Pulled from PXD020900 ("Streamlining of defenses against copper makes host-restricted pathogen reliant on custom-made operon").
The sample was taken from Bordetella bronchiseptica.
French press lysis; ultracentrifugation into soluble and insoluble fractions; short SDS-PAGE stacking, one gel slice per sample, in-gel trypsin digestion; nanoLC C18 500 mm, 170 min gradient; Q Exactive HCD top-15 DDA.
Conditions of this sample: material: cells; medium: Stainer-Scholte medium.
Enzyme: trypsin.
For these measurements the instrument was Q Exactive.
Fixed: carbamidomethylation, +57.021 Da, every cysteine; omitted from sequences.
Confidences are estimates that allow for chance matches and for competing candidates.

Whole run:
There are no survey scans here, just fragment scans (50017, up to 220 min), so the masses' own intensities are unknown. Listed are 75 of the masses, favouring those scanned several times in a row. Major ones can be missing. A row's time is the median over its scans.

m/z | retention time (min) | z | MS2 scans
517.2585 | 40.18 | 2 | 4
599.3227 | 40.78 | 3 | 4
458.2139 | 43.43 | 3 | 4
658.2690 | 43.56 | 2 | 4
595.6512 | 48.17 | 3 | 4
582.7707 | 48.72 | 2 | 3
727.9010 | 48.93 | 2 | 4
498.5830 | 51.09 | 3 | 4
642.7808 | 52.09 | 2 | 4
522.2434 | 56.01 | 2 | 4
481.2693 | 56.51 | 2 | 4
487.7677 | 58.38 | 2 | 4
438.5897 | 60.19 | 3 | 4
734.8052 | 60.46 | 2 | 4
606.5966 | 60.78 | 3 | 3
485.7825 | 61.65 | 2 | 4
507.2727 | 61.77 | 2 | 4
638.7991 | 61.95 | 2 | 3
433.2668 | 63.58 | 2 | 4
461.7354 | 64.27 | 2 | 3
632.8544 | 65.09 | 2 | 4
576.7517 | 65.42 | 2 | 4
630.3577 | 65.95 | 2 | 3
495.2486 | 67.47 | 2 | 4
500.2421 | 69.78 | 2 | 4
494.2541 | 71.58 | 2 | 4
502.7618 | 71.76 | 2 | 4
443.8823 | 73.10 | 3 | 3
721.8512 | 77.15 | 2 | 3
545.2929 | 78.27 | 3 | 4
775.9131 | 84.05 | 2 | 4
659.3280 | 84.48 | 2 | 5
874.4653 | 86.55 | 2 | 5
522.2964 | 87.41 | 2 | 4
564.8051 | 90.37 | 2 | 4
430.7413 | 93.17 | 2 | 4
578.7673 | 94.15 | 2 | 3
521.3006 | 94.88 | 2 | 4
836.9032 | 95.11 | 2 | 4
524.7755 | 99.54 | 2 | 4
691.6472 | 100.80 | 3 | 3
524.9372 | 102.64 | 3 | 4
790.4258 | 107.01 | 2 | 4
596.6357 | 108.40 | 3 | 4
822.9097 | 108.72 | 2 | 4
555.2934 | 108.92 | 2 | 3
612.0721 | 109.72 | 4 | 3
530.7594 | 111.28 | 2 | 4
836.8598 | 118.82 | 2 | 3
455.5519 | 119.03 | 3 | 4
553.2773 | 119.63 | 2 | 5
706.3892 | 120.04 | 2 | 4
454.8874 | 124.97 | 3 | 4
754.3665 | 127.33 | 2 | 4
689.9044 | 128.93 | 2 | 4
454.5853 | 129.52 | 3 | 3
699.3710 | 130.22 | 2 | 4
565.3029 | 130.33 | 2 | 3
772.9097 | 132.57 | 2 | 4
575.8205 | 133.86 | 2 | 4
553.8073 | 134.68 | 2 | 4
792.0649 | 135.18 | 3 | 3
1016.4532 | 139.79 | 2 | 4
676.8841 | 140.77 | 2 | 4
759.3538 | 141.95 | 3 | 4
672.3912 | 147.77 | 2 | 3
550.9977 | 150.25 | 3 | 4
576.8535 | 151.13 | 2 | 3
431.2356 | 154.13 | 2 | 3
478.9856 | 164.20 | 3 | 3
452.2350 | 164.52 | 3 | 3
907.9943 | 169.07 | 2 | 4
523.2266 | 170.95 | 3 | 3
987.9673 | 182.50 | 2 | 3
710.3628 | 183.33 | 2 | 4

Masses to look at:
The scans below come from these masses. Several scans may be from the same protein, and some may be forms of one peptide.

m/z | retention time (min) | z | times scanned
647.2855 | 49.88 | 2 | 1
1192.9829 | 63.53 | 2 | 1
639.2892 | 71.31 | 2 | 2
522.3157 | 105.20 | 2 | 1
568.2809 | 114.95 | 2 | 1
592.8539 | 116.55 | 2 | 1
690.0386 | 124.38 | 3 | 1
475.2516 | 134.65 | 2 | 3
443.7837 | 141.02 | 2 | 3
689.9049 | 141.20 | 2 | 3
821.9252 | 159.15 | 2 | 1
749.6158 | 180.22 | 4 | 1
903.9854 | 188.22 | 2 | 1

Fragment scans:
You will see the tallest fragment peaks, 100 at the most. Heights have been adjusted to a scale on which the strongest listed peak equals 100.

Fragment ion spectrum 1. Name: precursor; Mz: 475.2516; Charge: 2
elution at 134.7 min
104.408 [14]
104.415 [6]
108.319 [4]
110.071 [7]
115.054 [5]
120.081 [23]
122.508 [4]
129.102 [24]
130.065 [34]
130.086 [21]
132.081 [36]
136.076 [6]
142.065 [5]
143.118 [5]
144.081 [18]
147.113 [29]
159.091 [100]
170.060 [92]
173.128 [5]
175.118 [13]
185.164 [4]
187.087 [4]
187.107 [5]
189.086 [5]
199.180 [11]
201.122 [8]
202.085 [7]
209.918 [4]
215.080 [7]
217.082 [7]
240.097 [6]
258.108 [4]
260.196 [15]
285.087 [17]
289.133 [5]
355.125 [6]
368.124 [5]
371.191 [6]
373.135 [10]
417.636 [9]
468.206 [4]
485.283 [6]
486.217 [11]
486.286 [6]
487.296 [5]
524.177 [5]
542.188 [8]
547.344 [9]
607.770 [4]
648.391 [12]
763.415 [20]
Annotation: 159.09 [immonium W], 147.11 [y1], 129.10 [y1-H2O], 130.09 [y1-NH3], 763.42 [y7], 260.20 [y2], 648.39 [y6], 547.34 [y5]
Best match: WDTSSLIK [0.99]

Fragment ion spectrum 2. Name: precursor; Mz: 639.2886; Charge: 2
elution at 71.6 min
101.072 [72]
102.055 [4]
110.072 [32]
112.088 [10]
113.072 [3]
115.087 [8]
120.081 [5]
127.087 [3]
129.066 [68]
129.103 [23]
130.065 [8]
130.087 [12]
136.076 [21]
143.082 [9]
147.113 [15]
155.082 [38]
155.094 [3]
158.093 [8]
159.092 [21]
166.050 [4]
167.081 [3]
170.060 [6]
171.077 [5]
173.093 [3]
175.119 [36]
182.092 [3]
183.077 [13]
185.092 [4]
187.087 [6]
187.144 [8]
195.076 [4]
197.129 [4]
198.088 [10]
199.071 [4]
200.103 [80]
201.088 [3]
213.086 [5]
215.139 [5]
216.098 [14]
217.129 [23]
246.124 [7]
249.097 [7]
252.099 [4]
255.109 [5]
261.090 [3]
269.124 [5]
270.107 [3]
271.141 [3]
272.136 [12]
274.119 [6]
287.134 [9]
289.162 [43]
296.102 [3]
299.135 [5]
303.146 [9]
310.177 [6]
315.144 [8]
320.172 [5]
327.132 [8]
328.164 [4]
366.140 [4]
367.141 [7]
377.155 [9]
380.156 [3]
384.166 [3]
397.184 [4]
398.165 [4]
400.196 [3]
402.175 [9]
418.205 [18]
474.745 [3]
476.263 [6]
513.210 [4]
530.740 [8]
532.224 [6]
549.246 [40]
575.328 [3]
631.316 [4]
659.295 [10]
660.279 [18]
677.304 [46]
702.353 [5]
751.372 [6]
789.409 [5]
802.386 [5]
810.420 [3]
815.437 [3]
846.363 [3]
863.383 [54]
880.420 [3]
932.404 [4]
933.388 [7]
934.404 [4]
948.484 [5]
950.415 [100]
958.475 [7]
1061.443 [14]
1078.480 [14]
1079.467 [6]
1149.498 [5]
Annotation: 950.42 [y7], 200.10 [b3], 101.07 [a2], 129.07 [b2], 863.38 [y6], 677.30 [y5], 289.16 [y2], 549.25 [y4], 175.12 [y1], 159.09 [immonium W], 418.21 [y3], 660.28 [y5-NH3], 216.10 [int QS], 1078.48 [y8], 1061.44 [y8-NH3], 272.14 [y2-NH3], 198.09 [int QS-H2O], 112.09 [immonium R-NH3], 659.30 [y5-H2O], 287.13 [int AQS], 402.18 [int QSW], 143.08 [int AA], 115.09 [int AA-CO], 530.74 [y8-H2O++], 158.09 [y1-NH3], 315.14 [int WQ], 933.39 [y7-NH3], 246.12 [int SW-CO], 532.22 [y4-NH3], 274.12 [int SW], 269.12 [int AQS-H2O], 932.40 [y7-H2O], 102.06 [immonium E], 397.18 [b5-H2O], 398.17 [b5-NH3], 328.16 [b4], 846.36 [y6-NH3], 400.20 [y3-H2O], 261.09 [int ME], 182.09 [b3-H2O], 271.14 [int AAQ], 384.17 [int QSW-H2O]
Best match: GAAQSWQMENR [0.99]

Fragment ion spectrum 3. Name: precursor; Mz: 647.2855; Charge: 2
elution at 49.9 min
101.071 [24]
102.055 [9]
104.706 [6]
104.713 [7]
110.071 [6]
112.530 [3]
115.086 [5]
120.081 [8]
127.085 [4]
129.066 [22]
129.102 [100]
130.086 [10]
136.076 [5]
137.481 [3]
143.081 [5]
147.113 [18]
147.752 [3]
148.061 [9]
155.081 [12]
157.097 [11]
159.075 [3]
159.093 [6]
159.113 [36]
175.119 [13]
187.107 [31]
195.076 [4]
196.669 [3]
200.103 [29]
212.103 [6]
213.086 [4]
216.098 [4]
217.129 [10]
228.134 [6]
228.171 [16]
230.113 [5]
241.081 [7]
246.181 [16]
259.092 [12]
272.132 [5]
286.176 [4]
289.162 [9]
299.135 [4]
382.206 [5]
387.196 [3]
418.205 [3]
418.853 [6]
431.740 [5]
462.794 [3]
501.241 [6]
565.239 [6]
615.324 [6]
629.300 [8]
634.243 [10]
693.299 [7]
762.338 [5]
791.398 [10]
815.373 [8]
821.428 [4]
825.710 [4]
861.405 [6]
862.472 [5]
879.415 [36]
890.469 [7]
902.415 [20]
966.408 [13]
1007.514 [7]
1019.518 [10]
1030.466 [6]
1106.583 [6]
Compared with scan 2, this peptide measures about 15.99 Da heavier. The peaks in common include that scan's b2, b3, y1, y2 and y3. Shifted by that mass: scan 2's y4 to 565.24, y5 to 693.30, y7 to 966.41.
Annotation: 200.10 [b3], 101.07 [a2], 129.07 [b2], 902.42 [y7-CH4SO], 966.41 [y7], 175.12 [y1], 102.06 [immonium E], 289.16 [y2], 629.30 [y5-CH4SO], 693.30 [y5], 1030.47 [y8-CH4SO], 501.24 [y4-CH4SO], 565.24 [y4], 159.09 [immonium W], 272.13 [y2-NH3], 418.21 [y3]
Best match: GAAQSWQM[Oxidation]ENR [0.99]

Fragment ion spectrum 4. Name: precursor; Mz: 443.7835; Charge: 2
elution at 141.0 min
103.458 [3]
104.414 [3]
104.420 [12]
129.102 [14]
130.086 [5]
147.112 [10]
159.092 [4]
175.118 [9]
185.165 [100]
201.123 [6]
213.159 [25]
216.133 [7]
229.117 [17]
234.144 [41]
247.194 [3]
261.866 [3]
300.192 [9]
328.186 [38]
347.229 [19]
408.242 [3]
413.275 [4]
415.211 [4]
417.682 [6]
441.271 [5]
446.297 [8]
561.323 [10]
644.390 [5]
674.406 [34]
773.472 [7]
Annotation: 185.17 [a2], 234.14 [y2], 328.19 [int VLD], 674.41 [y6], 213.16 [b2], 347.23 [y3], 229.12 [int LD], 129.10 [y1-H2O], 561.32 [y5], 147.11 [y1], 300.19 [int VIS], 446.30 [y4], 216.13 [y2-H2O], 773.47 [y7], 201.12 [int IS], 130.09 [y1-NH3], 441.27 [b4], 413.28 [a4]
Best match: LVLDVISK [0.99]

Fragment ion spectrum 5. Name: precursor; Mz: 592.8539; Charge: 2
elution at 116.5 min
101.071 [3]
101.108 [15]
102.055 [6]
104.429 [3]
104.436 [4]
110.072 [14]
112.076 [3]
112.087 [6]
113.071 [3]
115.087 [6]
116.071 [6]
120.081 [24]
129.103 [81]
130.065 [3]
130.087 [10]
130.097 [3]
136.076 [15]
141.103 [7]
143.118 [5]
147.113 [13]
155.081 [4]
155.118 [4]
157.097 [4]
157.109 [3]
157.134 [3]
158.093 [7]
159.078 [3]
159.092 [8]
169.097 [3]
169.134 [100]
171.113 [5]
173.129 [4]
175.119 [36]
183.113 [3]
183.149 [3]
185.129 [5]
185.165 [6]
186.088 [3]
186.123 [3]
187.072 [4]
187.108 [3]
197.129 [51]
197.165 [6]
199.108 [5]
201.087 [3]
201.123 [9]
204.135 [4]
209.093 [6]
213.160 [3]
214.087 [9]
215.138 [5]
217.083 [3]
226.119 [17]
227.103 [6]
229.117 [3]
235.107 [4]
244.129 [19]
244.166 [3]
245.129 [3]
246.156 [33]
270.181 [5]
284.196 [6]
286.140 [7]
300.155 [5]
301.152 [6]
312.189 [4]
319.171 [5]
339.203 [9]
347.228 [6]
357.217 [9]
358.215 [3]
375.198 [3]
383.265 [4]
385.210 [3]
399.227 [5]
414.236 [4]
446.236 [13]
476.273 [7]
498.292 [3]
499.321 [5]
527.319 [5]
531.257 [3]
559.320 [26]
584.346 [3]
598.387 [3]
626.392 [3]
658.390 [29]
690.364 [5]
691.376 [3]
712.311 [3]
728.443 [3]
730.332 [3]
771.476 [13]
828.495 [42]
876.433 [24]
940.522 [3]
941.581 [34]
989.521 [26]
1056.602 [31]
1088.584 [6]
Annotation: 828.50 [y8], 175.12 [y1], 941.58 [y9], 246.16 [y2], 1056.60 [y10], 658.39 [y6], 559.32 [y5], 244.13 [b2], 226.12 [b2-H2O], 101.11 [a1], 771.48 [y7], 446.24 [y4], 339.20 [b3-H2O], 357.22 [b3], 286.14 [int DLG], 158.09 [y1-NH3], 284.20 [int LGL], 227.10 [b2-NH3], 112.09 [immonium R-NH3], 102.06 [immonium E], 499.32 [a5], 527.32 [b5], 399.23 [int DLGL], 270.18 [int GLV], 414.24 [b4], 383.27 [int LGLV], 375.20 [y3], 385.21 [int LAEA], 157.11 [y1-H2O], 626.39 [b6], 584.35 [precursor-NH3++]
Best match: KDLGLVLAEAR [0.99]

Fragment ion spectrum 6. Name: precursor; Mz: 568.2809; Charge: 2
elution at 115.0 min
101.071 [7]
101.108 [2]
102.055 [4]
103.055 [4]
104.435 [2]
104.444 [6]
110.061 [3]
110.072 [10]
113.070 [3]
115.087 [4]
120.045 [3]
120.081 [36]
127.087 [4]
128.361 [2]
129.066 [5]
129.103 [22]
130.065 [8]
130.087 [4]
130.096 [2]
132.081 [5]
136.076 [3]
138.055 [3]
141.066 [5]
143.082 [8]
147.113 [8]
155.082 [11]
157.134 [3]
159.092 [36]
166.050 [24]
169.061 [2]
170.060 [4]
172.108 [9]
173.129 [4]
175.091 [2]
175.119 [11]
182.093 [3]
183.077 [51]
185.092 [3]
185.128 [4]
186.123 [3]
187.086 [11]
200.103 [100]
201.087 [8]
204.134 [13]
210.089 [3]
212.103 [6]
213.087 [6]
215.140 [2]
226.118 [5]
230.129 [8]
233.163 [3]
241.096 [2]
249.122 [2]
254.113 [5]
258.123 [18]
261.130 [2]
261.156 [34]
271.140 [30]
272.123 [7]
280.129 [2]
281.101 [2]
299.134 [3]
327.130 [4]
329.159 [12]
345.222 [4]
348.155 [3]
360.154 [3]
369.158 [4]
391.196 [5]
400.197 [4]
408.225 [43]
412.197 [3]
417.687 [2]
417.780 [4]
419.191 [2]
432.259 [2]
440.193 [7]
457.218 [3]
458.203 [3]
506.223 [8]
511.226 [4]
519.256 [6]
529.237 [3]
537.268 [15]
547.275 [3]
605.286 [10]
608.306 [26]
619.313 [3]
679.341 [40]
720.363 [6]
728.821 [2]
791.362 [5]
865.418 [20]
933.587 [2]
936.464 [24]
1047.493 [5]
Annotation: 200.10 [b2], 183.08 [b2-NH3], 408.23 [y4], 679.34 [y7], 159.09 [immonium W], 120.08 [immonium F], 261.16 [y3], 271.14 [b3], 608.31 [y6], 936.46 [y9], 129.10 [y1-H2O], 865.42 [y8], 258.12 [int AW], 537.27 [y5], 204.13 [y2], 329.16 [int AWA], 172.11 [a2], 147.11 [y1], 230.13 [int AW-CO], 201.09 [int AE], 143.08 [int AA], 272.12 [int AAE], 440.19 [b4-NH3], 101.07 [immonium Q], 519.26 [y5-H2O], 391.20 [y4-NH3], 254.11 [b3-NH3], 1047.49 [y10-NH3], 115.09 [int AA-CO], 511.23 [b5-NH3], 400.20 [int AWAA], 102.06 [immonium E], 130.09 [y1-NH3], 458.20 [int WAAE], 457.22 [b4], 186.12 [y2-H2O], 182.09 [b2-H2O], 348.16 [int AEF], 101.11 [immonium K], 419.19 [int AAEF]
Best match: AQAWAAEFGGK [0.99]

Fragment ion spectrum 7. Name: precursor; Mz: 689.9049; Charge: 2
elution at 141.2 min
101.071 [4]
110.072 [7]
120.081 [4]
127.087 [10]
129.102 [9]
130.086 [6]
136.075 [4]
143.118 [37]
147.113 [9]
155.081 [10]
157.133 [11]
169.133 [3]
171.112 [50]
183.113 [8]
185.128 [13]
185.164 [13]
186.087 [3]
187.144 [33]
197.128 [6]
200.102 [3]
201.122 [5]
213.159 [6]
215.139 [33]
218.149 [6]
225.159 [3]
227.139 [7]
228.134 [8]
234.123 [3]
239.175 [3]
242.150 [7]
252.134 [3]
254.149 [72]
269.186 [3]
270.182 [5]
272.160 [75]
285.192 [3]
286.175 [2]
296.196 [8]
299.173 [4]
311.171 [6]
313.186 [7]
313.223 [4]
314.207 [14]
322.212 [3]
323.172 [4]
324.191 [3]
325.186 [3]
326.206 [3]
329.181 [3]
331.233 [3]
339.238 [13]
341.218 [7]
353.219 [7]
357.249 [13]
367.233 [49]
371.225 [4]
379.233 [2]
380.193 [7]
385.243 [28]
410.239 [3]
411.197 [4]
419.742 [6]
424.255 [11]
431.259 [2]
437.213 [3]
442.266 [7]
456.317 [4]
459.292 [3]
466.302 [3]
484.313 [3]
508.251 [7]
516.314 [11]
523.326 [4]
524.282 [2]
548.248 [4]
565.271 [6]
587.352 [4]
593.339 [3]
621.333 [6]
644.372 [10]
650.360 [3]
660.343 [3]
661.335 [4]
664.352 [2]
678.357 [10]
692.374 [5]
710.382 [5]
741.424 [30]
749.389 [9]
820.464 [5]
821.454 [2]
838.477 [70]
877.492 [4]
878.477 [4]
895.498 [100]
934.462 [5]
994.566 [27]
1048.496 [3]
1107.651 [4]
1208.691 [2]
Annotation: 895.50 [y10], 272.16 [b3], 254.15 [b3-H2O], 838.48 [y9], 171.11 [b2], 367.23 [b4-H2O], 143.12 [a2], 215.14 [int TL], 187.14 [int TL-CO], 741.42 [y8], 385.24 [b4], 994.57 [y11], 314.21 [y3-NH3], 185.13 [int LA], 357.25 [a4], 185.16 [int LV-CO], 516.31 [y5], 157.13 [int LA-CO], 155.08 [int GP], 127.09 [int GP-CO], 644.37 [y7], 129.10 [y1-H2O], 147.11 [y1], 442.27 [y4-NH3], 242.15 [int QL], 508.25 [int PPGAGQ], 380.19 [int PPGAG], 313.19 [int QLA], 213.16 [int LV], 218.15 [y2], 197.13 [int TL-H2O], 419.74 [y9++], 130.09 [y1-NH3], 270.18 [int LVG], 201.12 [y2-NH3], 101.07 [immonium Q], 523.33 [b6-H2O], 323.17 [int PPGA], 313.22 [y3-H2O], 411.20 [int PGAGQ], 587.35 [y6], 456.32 [a5], 878.48 [y10-NH3], 1107.65 [y12], 299.17 [int GQL], 484.31 [b5], 252.13 [int GPP], 459.29 [y4], 186.09 [int GQ], 466.30 [b5-H2O], 331.23 [y3], 524.28 [int PGAGQL], 1208.69 [y13], 821.45 [y9-NH3]
Best match: AVTLVGPPGAGQLAK [0.99]

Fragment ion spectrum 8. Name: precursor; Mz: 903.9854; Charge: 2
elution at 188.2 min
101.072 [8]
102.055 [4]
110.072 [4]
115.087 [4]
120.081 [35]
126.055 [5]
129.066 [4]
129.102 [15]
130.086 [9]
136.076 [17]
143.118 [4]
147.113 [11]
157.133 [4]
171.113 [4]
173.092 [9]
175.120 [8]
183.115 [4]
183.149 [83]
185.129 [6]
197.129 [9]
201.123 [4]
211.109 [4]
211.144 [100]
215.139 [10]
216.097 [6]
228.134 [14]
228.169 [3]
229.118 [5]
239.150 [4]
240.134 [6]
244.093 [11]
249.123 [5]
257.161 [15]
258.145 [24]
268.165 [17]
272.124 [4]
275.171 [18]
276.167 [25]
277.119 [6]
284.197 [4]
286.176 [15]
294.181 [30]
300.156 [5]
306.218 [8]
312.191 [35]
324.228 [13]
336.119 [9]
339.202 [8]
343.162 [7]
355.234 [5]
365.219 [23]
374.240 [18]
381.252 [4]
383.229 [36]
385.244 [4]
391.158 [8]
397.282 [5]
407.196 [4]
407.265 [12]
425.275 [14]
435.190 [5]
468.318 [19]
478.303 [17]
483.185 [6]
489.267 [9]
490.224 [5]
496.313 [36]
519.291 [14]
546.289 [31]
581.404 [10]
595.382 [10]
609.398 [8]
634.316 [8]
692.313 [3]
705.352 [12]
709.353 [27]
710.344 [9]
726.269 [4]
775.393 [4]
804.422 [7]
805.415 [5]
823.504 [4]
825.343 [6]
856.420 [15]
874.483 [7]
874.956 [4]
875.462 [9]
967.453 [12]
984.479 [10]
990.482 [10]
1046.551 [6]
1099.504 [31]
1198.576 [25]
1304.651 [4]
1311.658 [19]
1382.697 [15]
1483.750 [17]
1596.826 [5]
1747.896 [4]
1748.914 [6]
Annotation: 211.14 [b2], 183.15 [a2], 383.23 [int PLTA], 496.31 [b5], 312.19 [int PLT], 120.08 [immonium F], 546.29 [y5], 1099.50 [y9], 294.18 [int PLT-H2O], 709.35 [y6], 1198.58 [y10], 258.15 [y2-NH3], 468.32 [a5], 1311.66 [y11], 374.24 [y3], 275.17 [y2], 1483.75 [y13], 136.08 [immonium Y], 478.30 [b5-H2O], 268.17 [int LTA-H2O], 856.42 [y7], 257.16 [y2-H2O], 286.18 [int LTA], 1382.70 [y12], 129.10 [y1-H2O], 228.13 [int VQ], 425.28 [b4], 324.23 [b3], 407.27 [b4-H2O], 967.45 [y8-NH3], 244.09 [int DQ], 147.11 [y1], 581.40 [a6], 595.38 [int PLTALV], 984.48 [y8], 215.14 [int LT], 336.12 [int YGD], 173.09 [int TA], 489.27 [y4], 130.09 [y1-NH3], 197.13 [int LT-H2O], 609.40 [b6], 101.07 [immonium Q], 306.22 [b3-H2O], 343.16 [int VDQ], 483.19 [int FYGD], 216.10 [int DQ-CO], 185.13 [int AL], 435.19 [int YGDV], 1596.83 [y14], 397.28 [a4], 157.13 [int AL-CO], 272.12 [int GDV], 284.20 [int ALV], 385.24 [int TALV]
Best match: LPLTALVDQFYGDVQK [0.99]

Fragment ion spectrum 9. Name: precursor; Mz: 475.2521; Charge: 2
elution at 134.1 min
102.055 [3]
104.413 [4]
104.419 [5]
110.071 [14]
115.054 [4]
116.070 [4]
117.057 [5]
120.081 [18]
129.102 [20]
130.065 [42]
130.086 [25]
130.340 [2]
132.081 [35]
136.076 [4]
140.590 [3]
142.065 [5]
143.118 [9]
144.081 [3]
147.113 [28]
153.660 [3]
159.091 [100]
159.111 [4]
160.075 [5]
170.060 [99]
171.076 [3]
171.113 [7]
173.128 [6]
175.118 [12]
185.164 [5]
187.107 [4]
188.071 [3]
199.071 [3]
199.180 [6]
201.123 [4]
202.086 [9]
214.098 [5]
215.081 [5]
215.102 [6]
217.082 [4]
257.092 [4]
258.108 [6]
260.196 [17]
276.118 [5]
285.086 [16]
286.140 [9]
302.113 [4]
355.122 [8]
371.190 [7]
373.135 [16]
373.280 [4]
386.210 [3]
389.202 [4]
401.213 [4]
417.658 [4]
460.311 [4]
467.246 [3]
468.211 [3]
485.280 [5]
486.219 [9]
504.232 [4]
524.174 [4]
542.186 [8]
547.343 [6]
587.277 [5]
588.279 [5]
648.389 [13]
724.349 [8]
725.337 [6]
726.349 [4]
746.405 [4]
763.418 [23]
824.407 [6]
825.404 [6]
Same precursor as scan 1. Shared peaks include scan 1's y1, y2, y5, y6 and y7.
Annotation: 159.09 [immonium W], 147.11 [y1], 130.09 [y1-NH3], 763.42 [y7], 129.10 [y1-H2O], 260.20 [y2], 648.39 [y6], 258.11 [int TSS-H2O], 547.34 [y5], 276.12 [int TSS], 373.28 [y3], 302.11 [b2], 389.20 [int TSSL], 460.31 [y4]
Best match: WDTSSLIK [0.99]

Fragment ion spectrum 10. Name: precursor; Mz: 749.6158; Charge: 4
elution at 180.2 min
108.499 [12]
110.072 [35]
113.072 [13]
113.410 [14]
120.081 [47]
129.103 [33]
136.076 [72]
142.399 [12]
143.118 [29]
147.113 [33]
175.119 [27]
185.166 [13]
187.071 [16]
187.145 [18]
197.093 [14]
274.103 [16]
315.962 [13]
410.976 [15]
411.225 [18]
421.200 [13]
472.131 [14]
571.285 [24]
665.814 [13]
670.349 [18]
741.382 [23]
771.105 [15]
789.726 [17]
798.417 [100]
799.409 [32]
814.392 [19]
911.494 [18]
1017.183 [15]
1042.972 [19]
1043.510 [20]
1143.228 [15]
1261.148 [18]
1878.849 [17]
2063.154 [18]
Annotation: 798.42 [b8], 110.07 [immonium H], 129.10 [y1-H2O], 147.11 [y1], 571.29 [b5], 741.38 [b7], 1042.97 [y20++], 814.39 [y15++], 911.49 [b9], 670.35 [b6], 274.10 [int DGT]
Best match: DRDAIVAGLADGTIDAICSDHRPVGDTGK [0.90]

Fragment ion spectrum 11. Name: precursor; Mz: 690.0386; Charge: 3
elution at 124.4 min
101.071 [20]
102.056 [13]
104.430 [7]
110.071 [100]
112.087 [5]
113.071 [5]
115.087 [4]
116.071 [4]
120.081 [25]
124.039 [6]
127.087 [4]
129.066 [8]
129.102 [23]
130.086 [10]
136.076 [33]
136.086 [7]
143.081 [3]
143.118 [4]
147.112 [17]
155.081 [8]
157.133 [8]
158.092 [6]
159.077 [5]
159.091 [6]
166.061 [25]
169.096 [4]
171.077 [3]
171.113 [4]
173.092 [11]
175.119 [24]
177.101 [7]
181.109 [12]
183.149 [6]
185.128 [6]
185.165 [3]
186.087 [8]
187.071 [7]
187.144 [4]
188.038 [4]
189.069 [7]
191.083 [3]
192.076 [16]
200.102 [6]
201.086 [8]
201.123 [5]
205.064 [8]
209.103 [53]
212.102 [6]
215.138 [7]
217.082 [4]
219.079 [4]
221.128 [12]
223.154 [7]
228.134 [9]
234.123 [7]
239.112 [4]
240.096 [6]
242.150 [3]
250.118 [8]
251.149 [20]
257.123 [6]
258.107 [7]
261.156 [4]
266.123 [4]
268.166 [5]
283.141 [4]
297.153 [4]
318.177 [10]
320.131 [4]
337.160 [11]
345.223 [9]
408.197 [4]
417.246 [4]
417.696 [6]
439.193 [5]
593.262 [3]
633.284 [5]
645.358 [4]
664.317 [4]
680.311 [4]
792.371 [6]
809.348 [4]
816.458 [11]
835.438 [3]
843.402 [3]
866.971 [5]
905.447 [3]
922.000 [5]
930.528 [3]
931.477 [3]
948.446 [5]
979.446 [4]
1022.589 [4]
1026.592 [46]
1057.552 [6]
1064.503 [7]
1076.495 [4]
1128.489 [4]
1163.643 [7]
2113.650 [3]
Annotation: 110.07 [immonium H], 209.10 [b2], 1026.59 [y10], 175.12 [y1], 101.07 [immonium Q], 102.06 [immonium E], 181.11 [a2], 816.46 [y8], 337.16 [b3], 345.22 [y3], 1163.64 [y11], 257.12 [int QAG], 792.37 [b8], 158.09 [y1-NH3], 112.09 [immonium R-NH3], 922.00 [y18-NH3++], 268.17 [int PLG], 320.13 [b3-NH3], 408.20 [b4], 664.32 [b7], 242.15 [int LGA], 905.45 [b9]
Best match: AHQAGQAQLHPLGALTEGLR [0.99]

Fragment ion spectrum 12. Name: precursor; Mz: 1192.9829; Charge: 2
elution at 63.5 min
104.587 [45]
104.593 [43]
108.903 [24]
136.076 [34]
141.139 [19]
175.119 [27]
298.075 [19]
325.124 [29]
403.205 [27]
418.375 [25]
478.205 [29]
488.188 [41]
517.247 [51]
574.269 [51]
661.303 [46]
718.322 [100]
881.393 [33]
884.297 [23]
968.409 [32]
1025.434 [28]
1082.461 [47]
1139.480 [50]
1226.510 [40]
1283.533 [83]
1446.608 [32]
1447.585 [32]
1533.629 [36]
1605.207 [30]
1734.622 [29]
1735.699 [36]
Annotation: no assignments
Best match: no confident match
Several fragments fit a peptide of similar m/z: GGGGGGYGSGGSSYGSGGGSYGSGGGGGGGR/2 at m/z 1192.48, with 175.12 [y1], 403.21 [y5], 517.25 [y7], 574.27 [y8], 661.30 [y9], 718.32 [y10], 1025.43 [y13], 1082.46 [y14], 1139.48 [y15], 1226.51 [y16], 1283.53 [y17], 1446.61 [y18], 1533.63 [y19]

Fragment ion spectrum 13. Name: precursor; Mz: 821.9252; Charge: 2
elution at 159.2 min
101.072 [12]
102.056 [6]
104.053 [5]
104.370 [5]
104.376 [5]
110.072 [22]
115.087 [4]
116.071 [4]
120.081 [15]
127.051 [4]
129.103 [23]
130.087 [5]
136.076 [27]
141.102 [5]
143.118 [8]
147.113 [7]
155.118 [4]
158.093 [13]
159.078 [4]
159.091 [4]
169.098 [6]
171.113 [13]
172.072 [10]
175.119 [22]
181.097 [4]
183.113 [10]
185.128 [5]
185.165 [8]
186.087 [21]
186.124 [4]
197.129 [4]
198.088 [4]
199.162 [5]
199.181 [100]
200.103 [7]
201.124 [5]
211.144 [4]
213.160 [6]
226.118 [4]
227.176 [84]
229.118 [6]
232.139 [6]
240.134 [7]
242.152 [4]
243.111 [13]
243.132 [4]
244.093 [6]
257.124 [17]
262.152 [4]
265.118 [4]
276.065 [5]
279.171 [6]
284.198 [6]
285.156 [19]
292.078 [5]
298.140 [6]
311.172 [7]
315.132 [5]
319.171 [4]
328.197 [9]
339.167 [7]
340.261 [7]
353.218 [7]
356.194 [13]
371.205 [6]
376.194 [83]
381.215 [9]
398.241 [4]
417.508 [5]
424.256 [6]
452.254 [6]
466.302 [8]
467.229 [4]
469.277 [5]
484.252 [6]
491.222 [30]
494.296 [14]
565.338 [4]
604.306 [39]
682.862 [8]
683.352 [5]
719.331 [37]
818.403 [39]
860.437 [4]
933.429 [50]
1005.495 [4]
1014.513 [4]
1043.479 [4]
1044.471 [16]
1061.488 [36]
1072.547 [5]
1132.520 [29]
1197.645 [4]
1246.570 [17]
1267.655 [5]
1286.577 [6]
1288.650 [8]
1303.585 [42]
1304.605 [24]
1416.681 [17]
Annotation: 199.18 [a2], 227.18 [b2], 376.19 [y4], 933.43 [y9], 1303.59 [y13], 604.31 [y6], 818.40 [y8], 719.33 [y7], 1061.49 [y10], 491.22 [y5], 1132.52 [y11], 175.12 [y1], 186.09 [int NA], 285.16 [int LGN], 1416.68 [y14], 1246.57 [y12], 494.30 [b5-NH3], 158.09 [y1-NH3], 243.11 [int GNA], 356.19 [int LGNA], 171.11 [int LG], 101.07 [immonium Q], 172.07 [int GN], 143.12 [int LG-CO], 200.10 [int AQ], 340.26 [b3], 284.20 [int LLG], 244.09 [int QD], 232.14 [y2], 229.12 [int DI], 201.12 [int DI-CO], 1267.66 [b12], 315.13 [int AQD], 319.17 [y3], 565.34 [b6-NH3], 398.24 [int LLGN], 1043.48 [y10-H2O]
Best match: LLLGNAQDVDIDGSGR [0.99]

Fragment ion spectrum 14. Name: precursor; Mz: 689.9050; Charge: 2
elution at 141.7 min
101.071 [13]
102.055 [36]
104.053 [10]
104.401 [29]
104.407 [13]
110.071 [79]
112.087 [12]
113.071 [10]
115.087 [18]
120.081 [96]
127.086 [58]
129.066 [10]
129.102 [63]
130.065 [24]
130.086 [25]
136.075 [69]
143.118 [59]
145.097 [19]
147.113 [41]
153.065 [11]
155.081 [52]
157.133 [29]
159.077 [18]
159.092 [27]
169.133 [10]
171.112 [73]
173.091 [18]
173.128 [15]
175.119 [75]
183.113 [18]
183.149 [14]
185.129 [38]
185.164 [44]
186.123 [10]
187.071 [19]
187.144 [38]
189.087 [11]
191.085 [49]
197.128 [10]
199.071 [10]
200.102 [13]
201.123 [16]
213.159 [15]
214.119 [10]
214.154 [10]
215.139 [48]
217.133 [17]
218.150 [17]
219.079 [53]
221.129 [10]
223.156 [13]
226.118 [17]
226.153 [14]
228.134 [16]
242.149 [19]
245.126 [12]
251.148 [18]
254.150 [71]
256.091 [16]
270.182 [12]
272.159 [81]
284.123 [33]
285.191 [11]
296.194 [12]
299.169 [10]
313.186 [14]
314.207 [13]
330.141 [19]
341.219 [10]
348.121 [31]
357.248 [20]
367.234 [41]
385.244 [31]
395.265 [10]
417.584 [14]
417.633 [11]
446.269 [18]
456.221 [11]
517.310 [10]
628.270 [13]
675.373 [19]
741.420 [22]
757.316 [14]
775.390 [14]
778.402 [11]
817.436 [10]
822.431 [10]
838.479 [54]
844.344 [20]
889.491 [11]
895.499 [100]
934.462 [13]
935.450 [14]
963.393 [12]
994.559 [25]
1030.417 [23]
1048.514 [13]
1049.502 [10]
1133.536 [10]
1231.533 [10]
Same precursor as scan 7. Shared peaks include that scan's b3, b4, y1, y2, y8, y9, y10 and y11.
Annotation: 895.50 [y10], 272.16 [b3], 171.11 [b2], 254.15 [b3-H2O], 129.10 [y1-H2O], 143.12 [a2], 838.48 [y9], 147.11 [y1], 367.23 [b4-H2O], 385.24 [b4], 130.09 [y1-NH3], 994.56 [y11], 741.42 [y8], 357.25 [a4], 226.12 [int PGA], 218.15 [y2], 201.12 [y2-NH3], 313.19 [int QLA], 314.21 [y3-NH3], 101.07 [immonium Q], 270.18 [int LVG], 299.17 [int GQL]
Best match: AVTLVGPPGAGQLAK [0.99]

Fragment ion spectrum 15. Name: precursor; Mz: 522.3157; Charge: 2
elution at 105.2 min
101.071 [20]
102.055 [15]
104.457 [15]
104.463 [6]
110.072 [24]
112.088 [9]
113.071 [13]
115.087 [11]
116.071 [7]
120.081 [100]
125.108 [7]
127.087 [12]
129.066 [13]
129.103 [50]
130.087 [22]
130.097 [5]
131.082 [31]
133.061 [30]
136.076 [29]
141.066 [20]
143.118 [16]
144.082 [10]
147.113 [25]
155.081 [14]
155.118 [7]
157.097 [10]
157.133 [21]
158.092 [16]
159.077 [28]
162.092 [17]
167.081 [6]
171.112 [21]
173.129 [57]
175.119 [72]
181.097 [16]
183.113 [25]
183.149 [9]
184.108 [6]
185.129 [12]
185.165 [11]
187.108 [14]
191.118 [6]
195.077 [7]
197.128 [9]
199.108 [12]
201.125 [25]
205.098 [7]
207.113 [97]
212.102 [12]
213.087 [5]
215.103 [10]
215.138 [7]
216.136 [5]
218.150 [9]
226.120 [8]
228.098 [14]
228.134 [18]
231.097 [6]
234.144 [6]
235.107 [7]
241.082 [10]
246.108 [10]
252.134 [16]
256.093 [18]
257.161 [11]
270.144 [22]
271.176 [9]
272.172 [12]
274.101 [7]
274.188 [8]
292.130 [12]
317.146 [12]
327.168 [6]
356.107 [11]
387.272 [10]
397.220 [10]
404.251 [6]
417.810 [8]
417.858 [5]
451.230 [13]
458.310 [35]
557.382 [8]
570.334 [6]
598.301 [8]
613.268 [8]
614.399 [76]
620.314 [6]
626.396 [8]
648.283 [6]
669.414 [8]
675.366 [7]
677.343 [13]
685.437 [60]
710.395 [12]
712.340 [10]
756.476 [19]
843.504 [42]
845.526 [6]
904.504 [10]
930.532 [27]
Annotation: 614.40 [y6], 175.12 [y1], 685.44 [y7], 173.13 [a2], 843.50 [y9], 458.31 [y4], 930.53 [y10], 201.13 [b2], 183.11 [b2-H2O], 270.14 [b3-H2O], 756.48 [y8], 228.13 [int AGV], 158.09 [y1-NH3], 228.10 [int SSA-H2O], 317.15 [int SSAA], 257.16 [y2-NH3], 246.11 [int SSA], 387.27 [y3], 112.09 [immonium R-NH3], 274.19 [y2], 557.38 [y5]
Best match: LSSAAGVALVR [0.99]

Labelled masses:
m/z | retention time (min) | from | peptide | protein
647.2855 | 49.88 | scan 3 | GAAQSWQM[Oxidation]ENR | NADP oxidoreductase coenzyme F420-dependent (A0ABR4RI20)
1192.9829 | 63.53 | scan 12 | not assigned | -
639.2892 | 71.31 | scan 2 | GAAQSWQMENR | NADP oxidoreductase coenzyme F420-dependent (A0ABR4RI20)
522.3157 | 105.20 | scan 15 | LSSAAGVALVR | pyrC
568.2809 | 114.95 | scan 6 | AQAWAAEFGGK | NADP oxidoreductase coenzyme F420-dependent (A0ABR4RI20)
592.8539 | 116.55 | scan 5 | KDLGLVLAEAR | NADP oxidoreductase coenzyme F420-dependent (A0ABR4RI20)
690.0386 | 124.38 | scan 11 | AHQAGQAQLHPLGALTEGLR | pyrC
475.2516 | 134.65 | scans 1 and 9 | WDTSSLIK | NADP oxidoreductase coenzyme F420-dependent (A0ABR4RI20)
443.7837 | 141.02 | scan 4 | LVLDVISK | NADP oxidoreductase coenzyme F420-dependent (A0ABR4RI20)
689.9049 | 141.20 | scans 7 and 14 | AVTLVGPPGAGQLAK | NADP oxidoreductase coenzyme F420-dependent (A0ABR4RI20)
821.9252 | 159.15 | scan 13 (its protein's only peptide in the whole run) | LLLGNAQDVDIDGSGR | mraZ (rests on one peptide)
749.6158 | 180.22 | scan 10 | DRDAIVAGLADGTIDAICSDHRPVGDTGK | pyrC
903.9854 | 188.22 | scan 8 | LPLTALVDQFYGDVQK | NADP oxidoreductase coenzyme F420-dependent (A0ABR4RI20)

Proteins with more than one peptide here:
- Scans 1, 2, 3, 4, 5, 6, 7, 8, 9 and 14: 7 peptides of NADP oxidoreductase coenzyme F420-dependent (L490_4044, A0ABR4RI20). These scans cover residues 50-60, 171-185, 215-233, 253-263, 269-284 and 290-297 of its 301 residues.
- Scans 10, 11 and 15: 3 peptides of Dihydroorotase (pyrC, A0A0H3LX74). These scans cover residues 113-132, 234-244 and 287-315 of its 432 residues.